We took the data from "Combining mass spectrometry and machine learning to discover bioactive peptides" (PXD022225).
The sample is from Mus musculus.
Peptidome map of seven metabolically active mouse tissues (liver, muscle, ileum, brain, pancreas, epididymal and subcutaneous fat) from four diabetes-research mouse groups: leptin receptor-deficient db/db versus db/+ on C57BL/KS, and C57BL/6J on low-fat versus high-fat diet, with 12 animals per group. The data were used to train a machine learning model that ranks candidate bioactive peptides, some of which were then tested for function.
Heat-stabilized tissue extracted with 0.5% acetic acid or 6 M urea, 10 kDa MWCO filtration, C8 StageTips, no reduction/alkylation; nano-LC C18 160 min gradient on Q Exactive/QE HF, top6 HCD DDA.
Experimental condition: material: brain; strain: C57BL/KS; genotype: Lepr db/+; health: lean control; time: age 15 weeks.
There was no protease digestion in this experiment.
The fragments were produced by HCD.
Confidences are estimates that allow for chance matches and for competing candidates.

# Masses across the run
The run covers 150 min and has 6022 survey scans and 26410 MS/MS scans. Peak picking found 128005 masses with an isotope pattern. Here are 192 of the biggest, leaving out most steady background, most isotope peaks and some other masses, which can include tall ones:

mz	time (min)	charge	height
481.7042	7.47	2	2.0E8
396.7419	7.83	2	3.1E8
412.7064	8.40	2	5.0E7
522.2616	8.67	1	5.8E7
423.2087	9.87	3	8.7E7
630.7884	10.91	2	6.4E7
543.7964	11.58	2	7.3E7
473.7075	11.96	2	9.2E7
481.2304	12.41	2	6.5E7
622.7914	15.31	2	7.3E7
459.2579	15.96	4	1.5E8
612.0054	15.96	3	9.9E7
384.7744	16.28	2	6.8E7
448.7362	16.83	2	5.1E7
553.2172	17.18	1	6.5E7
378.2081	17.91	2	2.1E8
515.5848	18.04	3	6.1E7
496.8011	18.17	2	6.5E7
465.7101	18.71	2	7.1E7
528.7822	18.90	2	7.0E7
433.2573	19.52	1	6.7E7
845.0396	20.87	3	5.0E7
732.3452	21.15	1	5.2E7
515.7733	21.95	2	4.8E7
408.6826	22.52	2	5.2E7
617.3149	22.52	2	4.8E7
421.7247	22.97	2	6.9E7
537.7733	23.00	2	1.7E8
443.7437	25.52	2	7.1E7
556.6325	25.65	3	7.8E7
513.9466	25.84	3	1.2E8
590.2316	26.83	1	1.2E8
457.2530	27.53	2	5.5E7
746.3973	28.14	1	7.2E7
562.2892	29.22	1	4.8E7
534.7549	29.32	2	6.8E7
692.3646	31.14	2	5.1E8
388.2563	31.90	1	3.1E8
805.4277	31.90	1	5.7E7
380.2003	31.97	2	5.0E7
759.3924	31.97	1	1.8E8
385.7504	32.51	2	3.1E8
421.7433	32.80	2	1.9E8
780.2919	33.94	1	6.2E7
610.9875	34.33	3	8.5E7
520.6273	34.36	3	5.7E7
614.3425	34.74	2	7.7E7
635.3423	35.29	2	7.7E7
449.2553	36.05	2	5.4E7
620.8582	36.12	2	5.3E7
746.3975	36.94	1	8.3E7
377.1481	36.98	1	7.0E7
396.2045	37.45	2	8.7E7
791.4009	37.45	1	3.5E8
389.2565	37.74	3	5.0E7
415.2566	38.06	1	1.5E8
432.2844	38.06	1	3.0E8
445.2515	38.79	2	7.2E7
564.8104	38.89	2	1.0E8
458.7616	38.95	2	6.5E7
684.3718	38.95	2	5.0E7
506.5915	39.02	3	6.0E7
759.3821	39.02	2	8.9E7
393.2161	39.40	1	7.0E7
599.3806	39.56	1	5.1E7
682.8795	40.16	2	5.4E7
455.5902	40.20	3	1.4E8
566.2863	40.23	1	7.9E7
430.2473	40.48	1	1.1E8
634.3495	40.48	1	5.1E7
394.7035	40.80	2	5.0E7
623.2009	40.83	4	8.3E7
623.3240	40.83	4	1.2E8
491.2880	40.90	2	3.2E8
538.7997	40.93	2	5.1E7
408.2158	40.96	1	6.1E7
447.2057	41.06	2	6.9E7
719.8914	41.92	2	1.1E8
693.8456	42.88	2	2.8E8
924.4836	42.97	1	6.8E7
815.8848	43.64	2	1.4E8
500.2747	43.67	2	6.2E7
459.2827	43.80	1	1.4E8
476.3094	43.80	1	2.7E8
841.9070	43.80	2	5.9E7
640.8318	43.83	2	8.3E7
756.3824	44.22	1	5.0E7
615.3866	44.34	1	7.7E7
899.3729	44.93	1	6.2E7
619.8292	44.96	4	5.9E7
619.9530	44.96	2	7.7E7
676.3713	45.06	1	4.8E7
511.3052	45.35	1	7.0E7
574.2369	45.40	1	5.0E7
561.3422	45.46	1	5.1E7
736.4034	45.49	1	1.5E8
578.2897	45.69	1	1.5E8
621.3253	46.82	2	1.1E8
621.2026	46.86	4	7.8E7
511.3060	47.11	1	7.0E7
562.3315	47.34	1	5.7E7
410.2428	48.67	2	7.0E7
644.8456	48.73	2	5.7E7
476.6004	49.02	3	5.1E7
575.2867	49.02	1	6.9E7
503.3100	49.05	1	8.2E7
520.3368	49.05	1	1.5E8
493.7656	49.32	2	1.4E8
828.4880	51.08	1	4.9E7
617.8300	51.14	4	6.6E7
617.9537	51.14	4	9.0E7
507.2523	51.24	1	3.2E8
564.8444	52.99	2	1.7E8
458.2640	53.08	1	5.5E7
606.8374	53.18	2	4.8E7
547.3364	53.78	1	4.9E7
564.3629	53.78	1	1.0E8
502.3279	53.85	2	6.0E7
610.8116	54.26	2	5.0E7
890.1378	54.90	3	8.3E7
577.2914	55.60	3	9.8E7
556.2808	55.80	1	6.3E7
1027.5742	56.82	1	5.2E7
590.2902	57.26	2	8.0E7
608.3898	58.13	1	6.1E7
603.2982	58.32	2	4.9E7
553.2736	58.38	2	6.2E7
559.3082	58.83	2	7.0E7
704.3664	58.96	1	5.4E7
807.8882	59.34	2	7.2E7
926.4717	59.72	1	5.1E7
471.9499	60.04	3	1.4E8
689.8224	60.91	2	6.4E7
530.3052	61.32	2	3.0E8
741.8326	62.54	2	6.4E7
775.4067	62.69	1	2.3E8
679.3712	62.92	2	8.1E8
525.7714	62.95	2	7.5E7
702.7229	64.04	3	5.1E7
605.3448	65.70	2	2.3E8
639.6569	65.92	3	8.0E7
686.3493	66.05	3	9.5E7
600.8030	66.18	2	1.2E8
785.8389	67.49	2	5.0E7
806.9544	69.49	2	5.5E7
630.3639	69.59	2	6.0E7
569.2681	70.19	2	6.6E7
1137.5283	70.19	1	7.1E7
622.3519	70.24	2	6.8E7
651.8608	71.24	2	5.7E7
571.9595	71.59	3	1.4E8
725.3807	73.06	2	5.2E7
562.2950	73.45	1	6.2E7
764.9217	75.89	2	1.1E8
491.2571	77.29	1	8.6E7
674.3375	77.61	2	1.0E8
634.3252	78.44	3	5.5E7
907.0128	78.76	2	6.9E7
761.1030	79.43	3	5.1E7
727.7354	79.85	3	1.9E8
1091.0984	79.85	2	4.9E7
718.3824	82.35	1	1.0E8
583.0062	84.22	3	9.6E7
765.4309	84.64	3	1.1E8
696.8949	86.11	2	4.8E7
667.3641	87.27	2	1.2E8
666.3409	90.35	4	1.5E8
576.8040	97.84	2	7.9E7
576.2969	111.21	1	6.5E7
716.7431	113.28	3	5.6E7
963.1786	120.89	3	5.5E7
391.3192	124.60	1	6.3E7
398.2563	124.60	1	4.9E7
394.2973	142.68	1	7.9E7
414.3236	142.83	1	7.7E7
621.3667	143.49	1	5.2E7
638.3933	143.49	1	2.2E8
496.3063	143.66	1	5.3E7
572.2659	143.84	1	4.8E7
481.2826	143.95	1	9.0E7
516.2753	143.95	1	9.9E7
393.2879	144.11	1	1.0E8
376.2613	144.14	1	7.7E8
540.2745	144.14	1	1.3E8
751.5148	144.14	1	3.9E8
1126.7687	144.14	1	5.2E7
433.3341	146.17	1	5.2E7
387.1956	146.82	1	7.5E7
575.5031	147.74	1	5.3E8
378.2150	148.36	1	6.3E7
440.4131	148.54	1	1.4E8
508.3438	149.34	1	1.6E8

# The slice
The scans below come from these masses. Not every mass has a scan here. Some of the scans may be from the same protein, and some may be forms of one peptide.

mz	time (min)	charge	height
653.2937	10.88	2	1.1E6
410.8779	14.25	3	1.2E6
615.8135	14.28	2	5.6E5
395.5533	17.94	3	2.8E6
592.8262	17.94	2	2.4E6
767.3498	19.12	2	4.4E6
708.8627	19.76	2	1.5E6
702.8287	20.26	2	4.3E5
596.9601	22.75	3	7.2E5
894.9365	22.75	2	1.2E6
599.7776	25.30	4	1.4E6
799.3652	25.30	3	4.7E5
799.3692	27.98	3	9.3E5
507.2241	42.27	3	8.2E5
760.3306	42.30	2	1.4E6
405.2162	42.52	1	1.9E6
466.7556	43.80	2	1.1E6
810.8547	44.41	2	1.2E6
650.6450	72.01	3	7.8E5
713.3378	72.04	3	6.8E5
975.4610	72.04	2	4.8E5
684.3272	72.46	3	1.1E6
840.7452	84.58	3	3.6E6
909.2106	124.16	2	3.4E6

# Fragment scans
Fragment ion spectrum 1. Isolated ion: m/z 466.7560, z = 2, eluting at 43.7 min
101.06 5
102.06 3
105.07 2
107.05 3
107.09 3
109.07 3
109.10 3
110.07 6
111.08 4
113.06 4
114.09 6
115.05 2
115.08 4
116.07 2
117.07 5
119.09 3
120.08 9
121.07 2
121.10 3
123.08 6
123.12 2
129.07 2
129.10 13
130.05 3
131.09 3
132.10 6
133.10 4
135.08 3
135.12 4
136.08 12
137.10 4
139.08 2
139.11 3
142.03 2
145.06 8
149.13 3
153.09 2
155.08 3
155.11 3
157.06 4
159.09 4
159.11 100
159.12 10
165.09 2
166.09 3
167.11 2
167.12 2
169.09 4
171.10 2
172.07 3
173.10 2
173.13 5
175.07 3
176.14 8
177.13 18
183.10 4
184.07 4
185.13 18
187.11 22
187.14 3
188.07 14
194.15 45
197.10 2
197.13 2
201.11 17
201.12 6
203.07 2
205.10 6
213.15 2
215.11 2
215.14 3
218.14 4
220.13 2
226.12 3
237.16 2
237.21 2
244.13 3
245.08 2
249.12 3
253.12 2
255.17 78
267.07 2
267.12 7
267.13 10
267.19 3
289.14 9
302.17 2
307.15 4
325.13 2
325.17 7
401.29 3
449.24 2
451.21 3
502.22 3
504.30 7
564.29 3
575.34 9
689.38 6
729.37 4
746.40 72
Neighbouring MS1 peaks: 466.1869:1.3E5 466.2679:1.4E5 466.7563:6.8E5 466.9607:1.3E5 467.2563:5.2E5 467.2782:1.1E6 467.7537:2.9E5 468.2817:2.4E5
Putative peptide: SVGNACRLL (confidence 0.99)
Protein: 5'-3' exonuclease PLD3 (Pld3, O35405)
Peak labels:
y1: 132.10
y3: 401.29
y4: 504.30
y5: 575.34
y6: 689.38
y7: 746.40
b2: 187.11
b3: 244.13
y1-18: 114.09
y7-17: 729.37
b3-18: 226.12
a2: 159.11

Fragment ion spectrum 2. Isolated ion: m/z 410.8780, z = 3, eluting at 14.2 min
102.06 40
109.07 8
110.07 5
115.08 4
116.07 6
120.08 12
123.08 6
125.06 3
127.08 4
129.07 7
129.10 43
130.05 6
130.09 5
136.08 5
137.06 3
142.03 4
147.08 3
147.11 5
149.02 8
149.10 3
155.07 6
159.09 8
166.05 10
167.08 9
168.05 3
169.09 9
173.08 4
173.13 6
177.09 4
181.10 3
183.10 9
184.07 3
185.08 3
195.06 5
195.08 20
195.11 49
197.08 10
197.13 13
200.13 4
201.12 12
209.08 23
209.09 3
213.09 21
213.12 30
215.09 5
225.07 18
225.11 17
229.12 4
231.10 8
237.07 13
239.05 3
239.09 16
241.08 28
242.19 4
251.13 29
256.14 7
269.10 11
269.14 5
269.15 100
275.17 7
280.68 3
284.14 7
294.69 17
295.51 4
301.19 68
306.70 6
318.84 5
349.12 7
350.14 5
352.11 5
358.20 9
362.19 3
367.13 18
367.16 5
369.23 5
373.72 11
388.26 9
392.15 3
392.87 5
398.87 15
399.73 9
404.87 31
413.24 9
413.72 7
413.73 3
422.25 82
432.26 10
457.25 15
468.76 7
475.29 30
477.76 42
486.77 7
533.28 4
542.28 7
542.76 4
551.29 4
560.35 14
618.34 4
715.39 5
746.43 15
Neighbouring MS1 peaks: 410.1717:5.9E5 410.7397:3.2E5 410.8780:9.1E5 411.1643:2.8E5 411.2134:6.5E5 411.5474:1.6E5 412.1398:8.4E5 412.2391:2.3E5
Putative peptide: EEEPWKREK (confidence 0.99)
Protein: Excitatory amino acid transporter 2 (Slc1a2, P43006)
Peak labels:
y1: 147.11
y3: 432.26
y4: 560.35
y4(2+): 280.68
y5: 746.43
y5(2+): 373.72
y6(2+): 422.25
y7(2+): 486.77
y8(2+): 551.29
b8(2+): 542.76
y1-18: 129.10
y1-17: 130.09
y6-18(2+): 413.24
y6-17(2+): 413.73
y7-18(2+): 477.76
y8-18(2+): 542.28
b2-18: 241.08
a1: 102.06
a2: 231.10
p-18(3+): 404.87
imm(W): 159.09

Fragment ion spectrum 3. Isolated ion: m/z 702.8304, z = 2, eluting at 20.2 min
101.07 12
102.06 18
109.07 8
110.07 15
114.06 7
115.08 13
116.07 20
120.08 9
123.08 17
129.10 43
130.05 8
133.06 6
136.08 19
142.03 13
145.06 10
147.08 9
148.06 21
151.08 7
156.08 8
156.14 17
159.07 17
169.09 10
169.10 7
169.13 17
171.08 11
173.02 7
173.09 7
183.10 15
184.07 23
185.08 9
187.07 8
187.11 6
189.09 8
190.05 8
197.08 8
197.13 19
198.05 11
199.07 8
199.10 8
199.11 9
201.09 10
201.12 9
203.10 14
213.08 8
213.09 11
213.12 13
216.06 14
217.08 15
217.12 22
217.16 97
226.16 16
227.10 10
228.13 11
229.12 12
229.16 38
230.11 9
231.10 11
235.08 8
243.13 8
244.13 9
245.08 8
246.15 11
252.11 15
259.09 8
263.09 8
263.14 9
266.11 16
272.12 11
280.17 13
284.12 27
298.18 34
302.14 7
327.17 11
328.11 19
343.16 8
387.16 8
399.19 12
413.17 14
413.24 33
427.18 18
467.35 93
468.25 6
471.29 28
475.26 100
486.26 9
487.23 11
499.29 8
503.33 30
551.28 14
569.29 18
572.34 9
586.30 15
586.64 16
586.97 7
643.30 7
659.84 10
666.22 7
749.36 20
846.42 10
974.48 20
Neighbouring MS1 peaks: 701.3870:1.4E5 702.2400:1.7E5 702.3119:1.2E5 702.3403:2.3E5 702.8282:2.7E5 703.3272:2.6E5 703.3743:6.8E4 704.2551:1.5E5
Putative peptide: [+42.0106]-ASTEGANNM[+15.9949]PKQV (confidence 0.90)
Protein: Excitatory amino acid transporter 2 (Slc1a2, P43006)
Peak labels:
y2: 246.15
y4: 471.29
y7: 846.42
y9: 974.48
b1: 114.06
b2: 201.09
b3: 302.14
y2-18: 228.13
y2-17: 229.12
b3-18: 284.12
b4-18: 413.17
a2: 173.09
imm(Q): 101.07
imm(E): 102.06

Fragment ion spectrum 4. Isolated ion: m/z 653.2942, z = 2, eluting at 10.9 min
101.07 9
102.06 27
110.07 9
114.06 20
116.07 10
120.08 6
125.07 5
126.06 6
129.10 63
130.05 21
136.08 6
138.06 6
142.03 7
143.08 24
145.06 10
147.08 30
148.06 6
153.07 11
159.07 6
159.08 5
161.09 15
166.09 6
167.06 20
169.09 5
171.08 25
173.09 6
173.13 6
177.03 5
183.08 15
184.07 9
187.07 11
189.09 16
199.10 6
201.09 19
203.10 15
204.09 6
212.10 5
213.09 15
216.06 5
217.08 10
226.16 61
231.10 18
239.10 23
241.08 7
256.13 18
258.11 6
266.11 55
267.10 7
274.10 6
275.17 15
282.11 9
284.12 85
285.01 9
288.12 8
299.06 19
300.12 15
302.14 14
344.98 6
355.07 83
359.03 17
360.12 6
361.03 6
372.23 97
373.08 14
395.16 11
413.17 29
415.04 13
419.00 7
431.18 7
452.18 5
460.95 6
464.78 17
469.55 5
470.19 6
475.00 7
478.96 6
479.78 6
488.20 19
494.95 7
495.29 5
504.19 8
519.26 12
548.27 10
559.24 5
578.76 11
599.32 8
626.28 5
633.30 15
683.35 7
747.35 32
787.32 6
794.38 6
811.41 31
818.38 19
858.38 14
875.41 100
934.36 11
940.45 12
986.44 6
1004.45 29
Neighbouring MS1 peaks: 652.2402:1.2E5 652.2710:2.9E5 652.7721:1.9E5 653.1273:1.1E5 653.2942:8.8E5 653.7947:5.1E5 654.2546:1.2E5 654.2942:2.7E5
Compared with scan 3, this peptide measures about 99.07 Da lighter. Shared peaks include scan 3's b1, b2 and b3. Shifted by that mass: that scan's y2 to 147.08 (y1 here), y4 to 372.23 (y3 here), y7 to 747.35 (y6 here), y9 to 875.41 (y8 here).
Putative peptide: [+42.0106]-ASTEGANNM[+15.9949]PKQ (confidence 0.99)
Protein: Excitatory amino acid transporter 2 (Slc1a2, P43006)
Peak labels:
y1: 147.08
y2: 275.17
y3: 372.23
y4: 519.26
y5: 633.30
y6: 747.35
y7: 818.38
y8: 875.41
y9: 1004.45
b1: 114.06
b2: 201.09
b3: 302.14
b4: 431.18
b5: 488.20
b6: 559.24
b8: 787.32
b9: 934.36
y1-17: 130.05
y6-64: 683.35
y8-64: 811.41
y8-17: 858.38
y9-64: 940.45
y9-18: 986.44
b2-18: 183.08
b3-18: 284.12
b4-18: 413.17
b5-18: 470.19
a2: 173.09
internal EGA: 258.11
internal TEG: 288.12
imm(Q): 101.07
imm(E): 102.06

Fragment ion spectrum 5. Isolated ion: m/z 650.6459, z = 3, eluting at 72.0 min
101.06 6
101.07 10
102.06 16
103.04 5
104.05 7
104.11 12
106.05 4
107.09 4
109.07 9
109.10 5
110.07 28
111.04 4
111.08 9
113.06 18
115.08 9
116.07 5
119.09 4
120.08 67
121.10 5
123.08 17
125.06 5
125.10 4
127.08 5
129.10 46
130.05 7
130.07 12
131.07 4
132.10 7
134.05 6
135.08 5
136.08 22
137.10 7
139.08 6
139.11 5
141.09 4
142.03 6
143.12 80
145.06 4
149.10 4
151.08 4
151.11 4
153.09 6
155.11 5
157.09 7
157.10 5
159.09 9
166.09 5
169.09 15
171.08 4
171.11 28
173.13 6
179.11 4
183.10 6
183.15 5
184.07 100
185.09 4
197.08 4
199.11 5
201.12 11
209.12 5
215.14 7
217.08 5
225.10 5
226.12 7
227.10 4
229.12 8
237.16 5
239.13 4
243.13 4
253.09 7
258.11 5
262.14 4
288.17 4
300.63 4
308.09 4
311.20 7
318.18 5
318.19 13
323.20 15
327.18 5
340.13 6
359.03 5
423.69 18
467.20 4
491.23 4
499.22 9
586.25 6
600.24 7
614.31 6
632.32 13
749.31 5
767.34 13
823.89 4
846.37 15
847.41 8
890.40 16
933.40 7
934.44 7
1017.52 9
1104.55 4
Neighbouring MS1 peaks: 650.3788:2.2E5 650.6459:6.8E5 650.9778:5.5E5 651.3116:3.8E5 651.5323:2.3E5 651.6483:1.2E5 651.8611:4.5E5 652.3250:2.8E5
Putative peptide: AVFLRDWESPYSHDLD (confidence 0.99)
Protein: 5'-3' exonuclease PLD3 (Pld3, O35405)
Peak labels:
y1: 134.05
y4: 499.22
y5: 586.25
y6: 749.31
y7: 846.37
y7(2+): 423.69
y8: 933.40
y8(2+): 467.20
y14(2+): 890.40
b2: 171.11
b3: 318.18
b8: 1017.52
b9: 1104.55
y2-18: 229.12
a2: 143.12
internal SHD: 340.13
internal PYSHD: 600.24
imm(E): 102.06
imm(H): 110.07
imm(F): 120.08
imm(Y): 136.08
imm(W): 159.09

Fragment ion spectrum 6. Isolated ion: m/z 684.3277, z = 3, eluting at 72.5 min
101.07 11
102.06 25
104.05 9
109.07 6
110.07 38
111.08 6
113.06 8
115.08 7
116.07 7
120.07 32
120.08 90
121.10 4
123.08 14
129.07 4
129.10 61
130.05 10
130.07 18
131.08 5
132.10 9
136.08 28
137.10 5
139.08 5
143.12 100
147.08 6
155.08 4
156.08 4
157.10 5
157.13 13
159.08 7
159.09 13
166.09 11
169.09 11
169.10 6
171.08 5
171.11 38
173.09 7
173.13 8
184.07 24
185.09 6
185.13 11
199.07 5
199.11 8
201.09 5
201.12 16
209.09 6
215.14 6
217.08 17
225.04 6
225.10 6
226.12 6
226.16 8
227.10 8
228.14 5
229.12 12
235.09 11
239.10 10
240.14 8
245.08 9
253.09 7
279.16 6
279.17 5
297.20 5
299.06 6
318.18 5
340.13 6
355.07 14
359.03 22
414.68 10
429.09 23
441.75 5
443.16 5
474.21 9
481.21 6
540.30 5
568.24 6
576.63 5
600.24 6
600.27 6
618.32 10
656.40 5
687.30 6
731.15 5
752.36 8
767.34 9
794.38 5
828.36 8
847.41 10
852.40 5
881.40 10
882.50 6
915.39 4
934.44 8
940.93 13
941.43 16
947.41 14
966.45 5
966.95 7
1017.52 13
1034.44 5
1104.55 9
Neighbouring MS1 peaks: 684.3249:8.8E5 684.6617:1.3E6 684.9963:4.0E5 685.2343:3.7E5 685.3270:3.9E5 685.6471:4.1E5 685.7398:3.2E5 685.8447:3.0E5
Compared with scan 5, the neutral mass is about 101.05 Da heavier. Shared peaks include that scan's b2, b3, b8 and b9. Shifted by that mass, divided by the ion's charge: scan 5's y1 to 235.09 (y2 here), y4 to 600.27 (y5 here), y5 to 687.30 (y6 here), y7 to 947.41 (y8 here), y7(2+) to 474.21 (y8(2+) here).
Putative peptide: AVFLRDWESPYSHDLDT (confidence 0.99)
Protein: 5'-3' exonuclease PLD3 (Pld3, O35405)
Peak labels:
y1: 120.07
y2: 235.09
y5: 600.27
y6: 687.30
y8: 947.41
y8(2+): 474.21
y9: 1034.44
y15(2+): 940.93
b2: 171.11
b3: 318.18
b8: 1017.52
b9: 1104.55
b14(2+): 852.40
b16(2+): 966.45
y1-18: 102.06
y2-18: 217.08
a2: 143.12
internal SP-28: 157.10
internal SP: 185.09
internal DL-28: 201.12
internal SH: 225.10
internal DL: 229.12
internal HD: 253.09
internal SHD: 340.13
internal HDLD: 481.21
internal PYSHD: 600.24
imm(H): 110.07
imm(F): 120.08
imm(Y): 136.08
imm(W): 159.09
y15(2+) M+1: 941.43
b16(2+) M+1: 966.95

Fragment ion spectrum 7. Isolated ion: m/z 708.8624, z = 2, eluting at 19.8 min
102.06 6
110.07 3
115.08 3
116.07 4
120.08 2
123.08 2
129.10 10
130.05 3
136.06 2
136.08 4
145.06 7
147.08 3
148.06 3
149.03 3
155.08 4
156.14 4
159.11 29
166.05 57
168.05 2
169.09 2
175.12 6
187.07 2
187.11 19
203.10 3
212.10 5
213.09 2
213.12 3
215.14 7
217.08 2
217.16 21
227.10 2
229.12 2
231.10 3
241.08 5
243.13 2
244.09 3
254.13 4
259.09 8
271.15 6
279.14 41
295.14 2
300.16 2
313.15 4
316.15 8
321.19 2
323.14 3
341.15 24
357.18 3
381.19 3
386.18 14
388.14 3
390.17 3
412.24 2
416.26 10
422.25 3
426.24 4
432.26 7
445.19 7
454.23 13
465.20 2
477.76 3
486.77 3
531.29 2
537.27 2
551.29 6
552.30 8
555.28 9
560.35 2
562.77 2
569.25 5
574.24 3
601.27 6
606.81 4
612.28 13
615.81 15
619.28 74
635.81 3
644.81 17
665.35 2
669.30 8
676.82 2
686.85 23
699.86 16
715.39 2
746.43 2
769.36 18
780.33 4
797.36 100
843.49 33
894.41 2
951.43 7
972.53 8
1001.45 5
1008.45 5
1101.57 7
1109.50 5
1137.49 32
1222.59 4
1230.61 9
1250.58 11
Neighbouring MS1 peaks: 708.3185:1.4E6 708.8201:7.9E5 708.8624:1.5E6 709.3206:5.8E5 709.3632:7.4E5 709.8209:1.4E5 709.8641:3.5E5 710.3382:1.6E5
Relative to scan 2, this peptide measures about 186.10 Da heavier. The peaks in common include that scan's y3, y4, y5, y6(2+), y7(2+) and y8(2+). Moved by the same mass, divided by the ion's charge: that scan's b8(2+) to 635.81 (b10(2+) here).
Putative peptide: SVEEEPWKREK (confidence 0.99)
Protein: Excitatory amino acid transporter 2 (Slc1a2, P43006)
Peak labels:
y3: 432.26
y4: 560.35
y5: 746.43
y6: 843.49
y6(2+): 422.25
y7: 972.53
y7(2+): 486.77
y8: 1101.57
y8(2+): 551.29
y9: 1230.61
y9(2+): 615.81
y10(2+): 665.35
b2: 187.11
b3: 316.15
b4: 445.19
b5: 574.24
b10(2+): 635.81
y1-18: 129.10
y7-18(2+): 477.76
y9-18(2+): 606.81
b9-17(2+): 562.77
a2: 159.11
p-18(2+): 699.86
internal EEE: 388.14
internal PWK: 412.24
imm(E): 102.06
Apparently also in the isolation window: NRDPEGQPGGELM[+15.9949] (2+), giving y1 166.05, b2 271.15, y2 279.14, b3 386.18, y4 465.20, b5 612.28, y6 619.28, b6 669.30, b7 797.36, b8 894.41, b9 951.43, b10 1008.45, b11 1137.49, b12 1250.58

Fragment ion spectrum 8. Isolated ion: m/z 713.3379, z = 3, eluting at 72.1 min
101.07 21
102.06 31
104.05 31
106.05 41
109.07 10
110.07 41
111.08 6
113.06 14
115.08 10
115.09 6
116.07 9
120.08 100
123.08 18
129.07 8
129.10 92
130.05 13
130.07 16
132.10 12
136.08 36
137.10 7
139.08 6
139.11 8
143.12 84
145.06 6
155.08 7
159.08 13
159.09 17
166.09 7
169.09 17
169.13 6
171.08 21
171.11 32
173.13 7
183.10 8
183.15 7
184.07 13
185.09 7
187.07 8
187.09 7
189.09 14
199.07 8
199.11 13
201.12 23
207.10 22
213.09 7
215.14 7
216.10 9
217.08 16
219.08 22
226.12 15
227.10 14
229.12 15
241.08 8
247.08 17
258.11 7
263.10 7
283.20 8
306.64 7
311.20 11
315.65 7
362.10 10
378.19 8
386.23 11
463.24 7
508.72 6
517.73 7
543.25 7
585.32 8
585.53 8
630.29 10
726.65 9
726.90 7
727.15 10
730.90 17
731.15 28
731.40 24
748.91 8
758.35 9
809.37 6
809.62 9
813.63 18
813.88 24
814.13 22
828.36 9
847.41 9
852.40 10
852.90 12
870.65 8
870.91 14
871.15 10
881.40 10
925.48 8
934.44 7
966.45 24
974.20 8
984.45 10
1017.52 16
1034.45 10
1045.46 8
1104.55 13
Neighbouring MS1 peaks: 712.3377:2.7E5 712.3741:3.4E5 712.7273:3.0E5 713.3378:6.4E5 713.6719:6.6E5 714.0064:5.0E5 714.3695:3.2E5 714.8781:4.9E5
Compared with scan 6, this peptide measures about 87.03 Da heavier. The peaks in common include that scan's b2, b8, b9, b14(2+) and b16(2+). Moved by the same mass, divided by the ion's charge: that scan's y1 to 207.10 (y2 here), y8 to 1034.45 (y9 here), y8(2+) to 517.73 (y9(2+) here), y15(2+) to 984.45 (y16(2+) here).
Putative peptide: AVFLRDWESPYSHDLDTS (confidence 0.90)
Protein: 5'-3' exonuclease PLD3 (Pld3, O35405)
Peak labels:
y1: 106.05
y2: 207.10
y9: 1034.45
y9(2+): 517.73
y16(2+): 984.45
b2: 171.11
b8: 1017.52
b9: 1104.55
b14(2+): 852.40
b16(2+): 966.45
y2-18: 189.09
y9-18(2+): 508.72
a2: 143.12
imm(E): 102.06
imm(H): 110.07
imm(F): 120.08
imm(Y): 136.08
imm(W): 159.09
b14(2+) M+1: 852.90

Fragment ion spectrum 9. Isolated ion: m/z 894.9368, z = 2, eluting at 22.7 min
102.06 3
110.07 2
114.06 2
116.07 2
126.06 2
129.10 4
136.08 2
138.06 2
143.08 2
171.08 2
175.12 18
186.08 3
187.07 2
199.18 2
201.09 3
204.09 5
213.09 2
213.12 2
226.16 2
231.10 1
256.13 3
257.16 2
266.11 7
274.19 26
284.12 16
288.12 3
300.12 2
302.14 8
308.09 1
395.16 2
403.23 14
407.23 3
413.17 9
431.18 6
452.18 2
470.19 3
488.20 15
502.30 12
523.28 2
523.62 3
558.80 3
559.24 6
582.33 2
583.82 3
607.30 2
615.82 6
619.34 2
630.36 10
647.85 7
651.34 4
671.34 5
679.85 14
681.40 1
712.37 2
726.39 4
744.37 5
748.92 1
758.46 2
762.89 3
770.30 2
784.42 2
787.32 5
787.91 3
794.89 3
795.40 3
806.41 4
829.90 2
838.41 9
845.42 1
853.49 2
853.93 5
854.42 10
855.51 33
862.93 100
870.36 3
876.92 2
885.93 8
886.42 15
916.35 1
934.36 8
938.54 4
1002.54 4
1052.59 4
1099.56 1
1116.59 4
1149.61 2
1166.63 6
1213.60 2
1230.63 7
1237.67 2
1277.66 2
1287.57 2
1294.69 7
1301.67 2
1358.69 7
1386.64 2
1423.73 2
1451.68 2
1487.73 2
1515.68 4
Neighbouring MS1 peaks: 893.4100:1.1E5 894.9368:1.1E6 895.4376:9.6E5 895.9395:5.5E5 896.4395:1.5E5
Against scan 3, this peptide measures about 384.21 Da heavier. Shared peaks include that scan's b1, b2 and b3. Moved by the same mass: scan 3's y2 to 630.36 (y5 here), y4 to 855.51 (y7 here), y7 to 1230.63 (y10 here), y9 to 1358.69 (y12 here).
Putative peptide: [+42.0106]-ASTEGANNM[+15.9949]PKQVEVR (confidence 0.99)
Protein: Excitatory amino acid transporter 2 (Slc1a2, P43006)
Peak labels:
y1: 175.12
y2: 274.19
y3: 403.23
y4: 502.30
y5: 630.36
y6: 758.46
y7: 855.51
y8: 1002.54
y9: 1116.59
y9(2+): 558.80
y10: 1230.63
y10(2+): 615.82
y11: 1301.67
y11(2+): 651.34
y12: 1358.69
y12(2+): 679.85
y13: 1487.73
y13(2+): 744.37
y14(2+): 794.89
y15(2+): 838.41
b1: 114.06
b2: 201.09
b3: 302.14
b4: 431.18
b5: 488.20
b6: 559.24
b8: 787.32
b9: 934.36
b12: 1287.57
b13: 1386.64
b14: 1515.68
y2-17: 257.16
y8-64: 938.54
y9-64: 1052.59
y9-17: 1099.56
y10-64: 1166.63
y10-17: 1213.60
y10-64(2+): 583.82
y10-17(2+): 607.30
y11-64: 1237.67
y11-64(2+): 619.34
y12-64: 1294.69
y12-64(2+): 647.85
y12-17(2+): 671.34
y13-64: 1423.73
y13-64(2+): 712.37
y14-64(2+): 762.89
y15-64(2+): 806.41
y15-17(2+): 829.90
b3-18: 284.12
b4-18: 413.17
b5-18: 470.19
b8-17: 770.30
b9-64: 870.36
b9-18: 916.35
b14-64: 1451.68
p-64(2+): 862.93
p-18(2+): 885.93
p-17(2+): 886.42
internal EG: 187.07
internal TE-18: 213.09
internal PK: 226.16
internal TE: 231.10
internal TEG: 288.12
internal PKQVE: 582.33
internal PKQVEV: 681.40
imm(E): 102.06
y14(2+) M+1: 795.40

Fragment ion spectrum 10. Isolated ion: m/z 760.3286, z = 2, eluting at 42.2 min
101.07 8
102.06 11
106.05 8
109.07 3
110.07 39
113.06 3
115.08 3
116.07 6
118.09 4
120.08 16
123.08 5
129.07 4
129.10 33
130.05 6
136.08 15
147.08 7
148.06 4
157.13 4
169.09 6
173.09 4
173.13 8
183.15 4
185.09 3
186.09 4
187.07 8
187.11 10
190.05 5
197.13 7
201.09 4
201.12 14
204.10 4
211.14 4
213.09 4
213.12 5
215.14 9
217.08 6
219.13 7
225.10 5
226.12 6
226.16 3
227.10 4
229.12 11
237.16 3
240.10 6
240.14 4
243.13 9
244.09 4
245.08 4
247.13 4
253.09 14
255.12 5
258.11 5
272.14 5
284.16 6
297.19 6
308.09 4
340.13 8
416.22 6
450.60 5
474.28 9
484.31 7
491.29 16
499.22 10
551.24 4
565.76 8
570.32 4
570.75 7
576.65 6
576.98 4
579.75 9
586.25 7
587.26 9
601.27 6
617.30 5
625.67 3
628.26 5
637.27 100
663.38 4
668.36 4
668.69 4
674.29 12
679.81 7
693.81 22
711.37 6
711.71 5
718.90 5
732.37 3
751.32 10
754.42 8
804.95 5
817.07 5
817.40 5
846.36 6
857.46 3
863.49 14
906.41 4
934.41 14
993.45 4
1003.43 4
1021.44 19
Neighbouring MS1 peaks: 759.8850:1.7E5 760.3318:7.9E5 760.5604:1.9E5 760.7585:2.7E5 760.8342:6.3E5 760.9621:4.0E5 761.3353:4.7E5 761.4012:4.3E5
Compared with scan 5, the neutral mass is about 430.27 Da lighter. Recurring here: that scan's y4, y5 and y7. Shifted by that mass: scan 5's b8 to 587.26 (b4 here), b9 to 674.29 (b5 here).
Putative peptide: RDWESPYSHDLD (confidence 0.99)
Protein: 5'-3' exonuclease PLD3 (Pld3, O35405)
Peak labels:
y2: 247.13
y4: 499.22
y5: 586.25
y7: 846.36
b2: 272.14
b4: 587.26
b5: 674.29
b7: 934.41
b8: 1021.44
b9(2+): 579.75
b10(2+): 637.27
b11(2+): 693.81
y2-18: 229.12
b8-18: 1003.43
b9-18(2+): 570.75
b10-18(2+): 628.26
a7: 906.41
a8: 993.45
p-18(2+): 751.32
internal SHD: 340.13
imm(E): 102.06
imm(H): 110.07
imm(Y): 136.08

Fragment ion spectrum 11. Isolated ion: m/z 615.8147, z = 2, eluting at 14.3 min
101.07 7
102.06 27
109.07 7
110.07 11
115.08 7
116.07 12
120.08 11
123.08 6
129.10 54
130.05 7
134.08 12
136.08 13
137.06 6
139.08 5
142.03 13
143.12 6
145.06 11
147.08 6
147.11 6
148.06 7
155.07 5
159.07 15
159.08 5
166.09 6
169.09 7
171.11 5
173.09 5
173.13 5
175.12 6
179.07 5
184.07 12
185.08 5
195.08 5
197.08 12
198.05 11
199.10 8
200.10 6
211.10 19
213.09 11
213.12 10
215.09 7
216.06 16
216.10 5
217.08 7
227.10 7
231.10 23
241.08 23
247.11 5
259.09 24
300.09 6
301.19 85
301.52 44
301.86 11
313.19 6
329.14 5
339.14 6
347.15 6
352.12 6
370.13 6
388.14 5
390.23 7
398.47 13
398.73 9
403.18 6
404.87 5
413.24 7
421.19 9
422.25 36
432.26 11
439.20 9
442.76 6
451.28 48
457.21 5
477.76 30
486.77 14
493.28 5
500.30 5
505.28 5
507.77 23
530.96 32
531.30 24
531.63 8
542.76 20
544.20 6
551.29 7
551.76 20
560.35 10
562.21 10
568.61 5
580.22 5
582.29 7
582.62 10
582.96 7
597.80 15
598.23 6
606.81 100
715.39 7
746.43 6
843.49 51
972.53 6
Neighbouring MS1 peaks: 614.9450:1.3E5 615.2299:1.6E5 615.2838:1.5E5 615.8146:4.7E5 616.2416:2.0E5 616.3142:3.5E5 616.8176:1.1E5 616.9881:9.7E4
The same neutral mass as scan 2, at another charge and at about the same time. The peaks in common include scan 2's b8(2+), y1, y3, y4, y5, y6(2+), y7(2+) and y8(2+).
Putative peptide: EEEPWKREK (confidence 0.99)
Protein: Excitatory amino acid transporter 2 (Slc1a2, P43006)
Peak labels:
y1: 147.11
y3: 432.26
y4: 560.35
y5: 746.43
y6: 843.49
y6(2+): 422.25
y7: 972.53
y7(2+): 486.77
y8(2+): 551.29
b2: 259.09
b3: 388.14
b8(2+): 542.76
y1-18: 129.10
y6-18(2+): 413.24
y7-18(2+): 477.76
b2-18: 241.08
b3-18: 370.13
a1: 102.06
a2: 231.10
p-18(2+): 606.81

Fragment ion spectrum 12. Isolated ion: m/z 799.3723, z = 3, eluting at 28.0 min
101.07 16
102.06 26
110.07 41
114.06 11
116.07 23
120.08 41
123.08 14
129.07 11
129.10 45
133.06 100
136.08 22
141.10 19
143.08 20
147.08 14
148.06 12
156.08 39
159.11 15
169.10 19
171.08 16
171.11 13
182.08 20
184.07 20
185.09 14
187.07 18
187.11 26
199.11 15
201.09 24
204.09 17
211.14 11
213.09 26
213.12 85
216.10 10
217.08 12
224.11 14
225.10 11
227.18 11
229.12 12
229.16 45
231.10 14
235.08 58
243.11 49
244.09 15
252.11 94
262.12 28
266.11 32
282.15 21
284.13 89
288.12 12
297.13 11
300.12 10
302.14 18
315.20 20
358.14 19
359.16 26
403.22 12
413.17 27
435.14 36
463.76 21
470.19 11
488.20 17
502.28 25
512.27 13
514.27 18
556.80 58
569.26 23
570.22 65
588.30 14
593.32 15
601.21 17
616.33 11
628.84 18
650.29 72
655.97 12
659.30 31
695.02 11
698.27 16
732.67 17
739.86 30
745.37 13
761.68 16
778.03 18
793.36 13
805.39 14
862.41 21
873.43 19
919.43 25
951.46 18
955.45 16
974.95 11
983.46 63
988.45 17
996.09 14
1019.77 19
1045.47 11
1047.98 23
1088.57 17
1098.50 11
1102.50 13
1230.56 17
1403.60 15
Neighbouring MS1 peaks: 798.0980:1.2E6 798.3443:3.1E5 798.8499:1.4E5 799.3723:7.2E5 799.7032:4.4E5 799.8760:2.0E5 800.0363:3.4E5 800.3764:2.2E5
Against scan 9, the neutral mass is about 607.24 Da heavier. Recurring here: that scan's b1, b2, b3 and b5. Moved by the same mass, divided by the ion's charge: scan 9's y9(2+) to 862.41 (y14(2+) here), y10(2+) to 919.43 (y15(2+) here), y12(2+) to 983.46 (y17(2+) here), y13(2+) to 1047.98 (y18(2+) here), y14(2+) to 1098.50 (y19(2+) here).
Putative peptide: [+42.0106]-ASTEGANNMPKQVEVRM[+15.9949]HDSH (confidence 0.85)
Protein: Excitatory amino acid transporter 2 (Slc1a2, P43006)
Peak labels:
y1: 156.08
y2: 243.11
y3: 358.14
y12(2+): 739.86
y13(2+): 805.39
y14(2+): 862.41
y15(2+): 919.43
y17(2+): 983.46
y18(2+): 1047.98
y19(2+): 1098.50
y19(3+): 732.67
y20(3+): 761.68
b1: 114.06
b2: 201.09
b3: 302.14
b5: 488.20
b17(2+): 951.46
y2-18: 225.10
y17-17(2+): 974.95
b3-18: 284.13
b4-18: 413.17
b5-18: 470.19
p-64(3+): 778.03
p-18(3+): 793.36
internal TEG: 288.12
internal TEGA: 359.16
imm(Q): 101.07
imm(E): 102.06
imm(H): 110.07

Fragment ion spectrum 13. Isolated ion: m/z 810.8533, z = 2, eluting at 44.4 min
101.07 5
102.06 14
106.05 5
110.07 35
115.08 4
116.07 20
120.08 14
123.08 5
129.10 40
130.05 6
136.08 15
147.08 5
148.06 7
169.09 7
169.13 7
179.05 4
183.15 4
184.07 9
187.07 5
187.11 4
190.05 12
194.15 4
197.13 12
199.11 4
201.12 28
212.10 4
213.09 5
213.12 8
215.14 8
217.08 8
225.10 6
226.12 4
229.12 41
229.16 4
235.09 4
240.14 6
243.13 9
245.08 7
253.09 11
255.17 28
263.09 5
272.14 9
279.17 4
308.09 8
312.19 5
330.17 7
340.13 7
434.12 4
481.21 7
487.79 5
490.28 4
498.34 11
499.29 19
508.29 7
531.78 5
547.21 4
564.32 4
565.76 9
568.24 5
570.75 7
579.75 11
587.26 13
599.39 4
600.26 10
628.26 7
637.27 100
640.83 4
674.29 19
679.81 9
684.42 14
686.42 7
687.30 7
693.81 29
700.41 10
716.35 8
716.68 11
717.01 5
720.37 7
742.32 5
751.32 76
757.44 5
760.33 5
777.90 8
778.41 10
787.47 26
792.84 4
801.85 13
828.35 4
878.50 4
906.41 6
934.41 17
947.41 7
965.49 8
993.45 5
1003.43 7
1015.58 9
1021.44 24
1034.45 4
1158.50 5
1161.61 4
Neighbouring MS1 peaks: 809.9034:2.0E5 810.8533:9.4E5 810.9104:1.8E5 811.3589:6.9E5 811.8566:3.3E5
Against scan 10, this peptide measures about 101.05 Da heavier. Recurring here: scan 10's b2, b4, b5, b7, b8, b9(2+), b10(2+) and b11(2+). Shifted by that mass: scan 10's y4 to 600.26 (y5 here), y5 to 687.30 (y6 here), y7 to 947.41 (y8 here).
Putative peptide: RDWESPYSHDLDT (confidence 0.99)
Protein: 5'-3' exonuclease PLD3 (Pld3, O35405)
Peak labels:
y2: 235.09
y5: 600.26
y6: 687.30
y8: 947.41
y9: 1034.45
b2: 272.14
b4: 587.26
b5: 674.29
b7: 934.41
b8: 1021.44
b9: 1158.50
b9(2+): 579.75
b10(2+): 637.27
b11(2+): 693.81
b12(2+): 751.32
y1-18: 102.06
y2-18: 217.08
y3-18: 330.17
b8-18: 1003.43
b9-18(2+): 570.75
b10-18(2+): 628.26
b12-18(2+): 742.32
a7: 906.41
a8: 993.45
p-18(2+): 801.85
internal DL-28: 201.12
internal SH: 225.10
internal DL: 229.12
internal HD: 253.09
internal SHD: 340.13
internal HDLD: 481.21
imm(H): 110.07
imm(Y): 136.08

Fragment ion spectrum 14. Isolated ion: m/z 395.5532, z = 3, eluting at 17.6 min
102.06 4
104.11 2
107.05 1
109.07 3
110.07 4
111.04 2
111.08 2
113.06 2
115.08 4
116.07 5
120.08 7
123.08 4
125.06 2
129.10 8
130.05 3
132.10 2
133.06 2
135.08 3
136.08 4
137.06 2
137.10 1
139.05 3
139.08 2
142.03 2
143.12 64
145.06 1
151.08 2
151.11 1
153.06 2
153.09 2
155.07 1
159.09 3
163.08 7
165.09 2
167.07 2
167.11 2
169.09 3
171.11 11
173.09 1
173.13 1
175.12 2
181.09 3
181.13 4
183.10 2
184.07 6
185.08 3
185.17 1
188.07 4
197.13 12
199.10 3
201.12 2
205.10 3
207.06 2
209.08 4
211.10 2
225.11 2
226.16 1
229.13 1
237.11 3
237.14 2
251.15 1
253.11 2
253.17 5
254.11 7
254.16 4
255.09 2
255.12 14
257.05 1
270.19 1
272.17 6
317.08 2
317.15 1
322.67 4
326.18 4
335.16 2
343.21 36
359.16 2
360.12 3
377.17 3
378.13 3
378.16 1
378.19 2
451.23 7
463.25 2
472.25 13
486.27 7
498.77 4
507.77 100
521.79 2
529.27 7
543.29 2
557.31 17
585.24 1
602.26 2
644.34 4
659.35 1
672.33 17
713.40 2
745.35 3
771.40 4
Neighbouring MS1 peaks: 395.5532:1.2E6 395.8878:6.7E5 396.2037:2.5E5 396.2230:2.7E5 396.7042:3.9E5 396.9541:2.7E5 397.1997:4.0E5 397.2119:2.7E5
Putative peptide: AVLRTDGEPRA (confidence 0.90)
Protein: Cholecystokinin (Cck, P09240)
Peak labels:
y3: 343.21
y4: 472.25
y5: 529.27
y7: 745.35
y8(2+): 451.23
y9(2+): 507.77
y10(2+): 557.31
b2: 171.11
b7: 713.40
y2-17: 229.13
y3-17: 326.18
y9-18(2+): 498.77
a2: 143.12
internal PR: 254.16
internal LR: 270.19
internal LRTD: 486.27
imm(E): 102.06

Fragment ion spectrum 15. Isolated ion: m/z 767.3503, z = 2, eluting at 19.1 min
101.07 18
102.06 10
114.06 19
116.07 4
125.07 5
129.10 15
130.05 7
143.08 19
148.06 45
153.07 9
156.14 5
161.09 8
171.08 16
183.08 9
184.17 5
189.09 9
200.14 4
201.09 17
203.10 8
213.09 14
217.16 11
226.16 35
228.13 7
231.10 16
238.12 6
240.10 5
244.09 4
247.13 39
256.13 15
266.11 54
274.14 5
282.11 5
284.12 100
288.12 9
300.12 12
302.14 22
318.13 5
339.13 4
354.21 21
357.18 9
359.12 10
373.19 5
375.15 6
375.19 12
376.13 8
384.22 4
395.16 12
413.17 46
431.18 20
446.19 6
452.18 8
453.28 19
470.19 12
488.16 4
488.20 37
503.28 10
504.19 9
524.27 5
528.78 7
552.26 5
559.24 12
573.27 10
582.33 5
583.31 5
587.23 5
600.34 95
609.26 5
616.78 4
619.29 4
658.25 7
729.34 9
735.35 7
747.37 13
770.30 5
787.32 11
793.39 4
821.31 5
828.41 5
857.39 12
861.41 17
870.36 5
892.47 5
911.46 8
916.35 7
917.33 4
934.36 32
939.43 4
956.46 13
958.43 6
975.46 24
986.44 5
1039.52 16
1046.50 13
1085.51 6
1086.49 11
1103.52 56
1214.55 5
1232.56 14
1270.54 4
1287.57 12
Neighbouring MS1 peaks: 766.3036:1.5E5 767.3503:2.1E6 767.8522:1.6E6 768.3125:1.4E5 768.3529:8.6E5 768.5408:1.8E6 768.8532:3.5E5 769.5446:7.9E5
Relative to scan 3, the neutral mass is about 129.04 Da heavier. The peaks in common include that scan's b1, b2 and b3. Moved by the same mass: that scan's y2 to 375.19 (y3 here), y4 to 600.34 (y5 here), y7 to 975.46 (y8 here), y9 to 1103.52 (y10 here).
Putative peptide: [+42.0106]-ASTEGANNM[+15.9949]PKQVE (confidence 0.99)
Protein: Excitatory amino acid transporter 2 (Slc1a2, P43006)
Peak labels:
y1: 148.06
y2: 247.13
y3: 375.19
y4: 503.28
y5: 600.34
y6: 747.37
y7: 861.41
y8: 975.46
y9: 1046.50
y10: 1103.52
y10(2+): 552.26
y11: 1232.56
y11(2+): 616.78
b1: 114.06
b2: 201.09
b3: 302.14
b4: 431.18
b5: 488.20
b6: 559.24
b8: 787.32
b9: 934.36
b12: 1287.57
y1-18: 130.05
y3-18: 357.18
y5-18: 582.33
y5-17: 583.31
y8-64: 911.46
y8-17: 958.43
y10-64: 1039.52
y10-18: 1085.51
y10-17: 1086.49
y11-18: 1214.55
b2-18: 183.08
b3-18: 284.12
b4-18: 413.17
b5-18: 470.19
b8-17: 770.30
b9-64: 870.36
b9-18: 916.35
b9-17: 917.33
b12-17: 1270.54
a3: 274.14
p-64(2+): 735.35
internal ST-28: 161.09
internal ST-18: 171.08
internal ST: 189.09
internal QV-28: 200.14
internal TE-28: 203.10
internal TE-18: 213.09
internal PK: 226.16
internal QV: 228.13
internal TE: 231.10
internal TEG: 288.12
internal STE-18: 300.12
internal STE: 318.13
internal PKQ: 354.21
internal M[+15.9949]PK: 373.19
internal STEG: 375.15
internal NNM[+15.9949]: 376.13
internal PKQV: 453.28
imm(Q): 101.07
imm(E): 102.06

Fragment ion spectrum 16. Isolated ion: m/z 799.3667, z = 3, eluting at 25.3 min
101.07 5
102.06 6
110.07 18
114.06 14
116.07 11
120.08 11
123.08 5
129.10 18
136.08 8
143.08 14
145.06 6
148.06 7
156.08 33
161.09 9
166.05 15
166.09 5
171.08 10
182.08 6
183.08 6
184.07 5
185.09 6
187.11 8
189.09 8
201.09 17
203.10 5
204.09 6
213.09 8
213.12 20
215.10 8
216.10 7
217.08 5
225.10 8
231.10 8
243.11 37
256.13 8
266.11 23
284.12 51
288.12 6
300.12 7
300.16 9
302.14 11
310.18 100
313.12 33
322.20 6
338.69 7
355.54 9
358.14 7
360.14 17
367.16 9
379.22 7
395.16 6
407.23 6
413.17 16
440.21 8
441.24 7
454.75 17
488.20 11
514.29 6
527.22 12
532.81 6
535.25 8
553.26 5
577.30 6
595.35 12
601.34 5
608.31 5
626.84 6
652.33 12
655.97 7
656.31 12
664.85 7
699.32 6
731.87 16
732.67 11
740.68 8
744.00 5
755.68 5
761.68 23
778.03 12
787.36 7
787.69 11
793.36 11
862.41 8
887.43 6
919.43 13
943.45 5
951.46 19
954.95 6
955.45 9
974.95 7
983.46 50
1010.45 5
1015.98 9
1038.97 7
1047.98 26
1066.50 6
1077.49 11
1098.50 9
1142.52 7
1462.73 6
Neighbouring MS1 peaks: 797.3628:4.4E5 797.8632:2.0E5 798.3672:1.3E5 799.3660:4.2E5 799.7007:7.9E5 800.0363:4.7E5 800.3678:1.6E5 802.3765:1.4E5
Same precursor as scan 12, but 3 min earlier. A modification may sit on another residue here, which would move the fragments between the two sites. The peaks in common include that scan's y3, y14(2+), y15(2+), y17(2+), y18(2+), y19(2+), y19(3+) and y20(3+).
Putative peptide: [+42.0106]-ASTEGANNM[+15.9949]PKQVEVRMHDSH (confidence 0.99)
Protein: Excitatory amino acid transporter 2 (Slc1a2, P43006)
Peak labels:
y1: 156.08
y2: 243.11
y3: 358.14
y8: 1010.45
y12: 1462.73
y12(2+): 731.87
y14(2+): 862.41
y15(2+): 919.43
y16(2+): 954.95
y17(2+): 983.46
y18(2+): 1047.98
y19(2+): 1098.50
y19(3+): 732.67
y20(3+): 761.68
b1: 114.06
b2: 201.09
b3: 302.14
b5: 488.20
b17(2+): 951.46
b19(2+): 1077.49
y2-18: 225.10
y15-64(2+): 887.43
y17-17(2+): 974.95
y18-64(2+): 1015.98
y18-18(2+): 1038.97
y19-64(2+): 1066.50
b2-18: 183.08
b3-18: 284.12
b4-18: 413.17
p-64(3+): 778.03
p-18(3+): 793.36
internal TEG: 288.12
imm(Q): 101.07
imm(E): 102.06
imm(H): 110.07
y16(2+) M+1: 955.45

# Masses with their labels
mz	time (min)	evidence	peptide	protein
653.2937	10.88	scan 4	[+42.0106]-ASTEGANNM[+15.9949]PKQ	Slc1a2
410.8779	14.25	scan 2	EEEPWKREK	Slc1a2
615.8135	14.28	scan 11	EEEPWKREK	Slc1a2
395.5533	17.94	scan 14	AVLRTDGEPRA	Cck
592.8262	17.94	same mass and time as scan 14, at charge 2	AVLRTDGEPRA	Cck
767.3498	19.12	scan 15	[+42.0106]-ASTEGANNM[+15.9949]PKQVE	Slc1a2
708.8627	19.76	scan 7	SVEEEPWKREK	Slc1a2
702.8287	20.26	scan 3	[+42.0106]-ASTEGANNM[+15.9949]PKQV	Slc1a2
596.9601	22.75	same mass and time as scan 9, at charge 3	[+42.0106]-ASTEGANNM[+15.9949]PKQVEVR	Slc1a2
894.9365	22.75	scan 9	[+42.0106]-ASTEGANNM[+15.9949]PKQVEVR	Slc1a2
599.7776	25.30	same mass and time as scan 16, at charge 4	[+42.0106]-ASTEGANNM[+15.9949]PKQVEVRMHDSH	Slc1a2
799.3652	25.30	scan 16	[+42.0106]-ASTEGANNM[+15.9949]PKQVEVRMHDSH	Slc1a2
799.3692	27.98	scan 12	[+42.0106]-ASTEGANNMPKQVEVRM[+15.9949]HDSH	Slc1a2
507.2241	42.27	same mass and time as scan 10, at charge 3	RDWESPYSHDLD	Pld3
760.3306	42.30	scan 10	RDWESPYSHDLD	Pld3
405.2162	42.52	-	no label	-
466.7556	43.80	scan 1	SVGNACRLL	Pld3
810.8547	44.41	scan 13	RDWESPYSHDLDT	Pld3
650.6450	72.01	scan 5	AVFLRDWESPYSHDLD	Pld3
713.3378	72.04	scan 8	AVFLRDWESPYSHDLDTS	Pld3
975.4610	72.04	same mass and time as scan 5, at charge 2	AVFLRDWESPYSHDLD	Pld3
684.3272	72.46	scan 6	AVFLRDWESPYSHDLDT	Pld3
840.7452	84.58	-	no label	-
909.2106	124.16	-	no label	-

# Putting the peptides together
- Scans 1, 5, 6, 8, 10 and 13: 6 peptides of 5'-3' exonuclease PLD3 (Pld3, O35405). These scans cover residues 460-477 and 480-488 of its 488 residues.
- Scans 2, 3, 4, 7, 9, 11, 12, 15 and 16: 7 peptides of Excitatory amino acid transporter 2 (Slc1a2, P43006). These scans cover residues 2-22 and 562-572 of its 572 residues.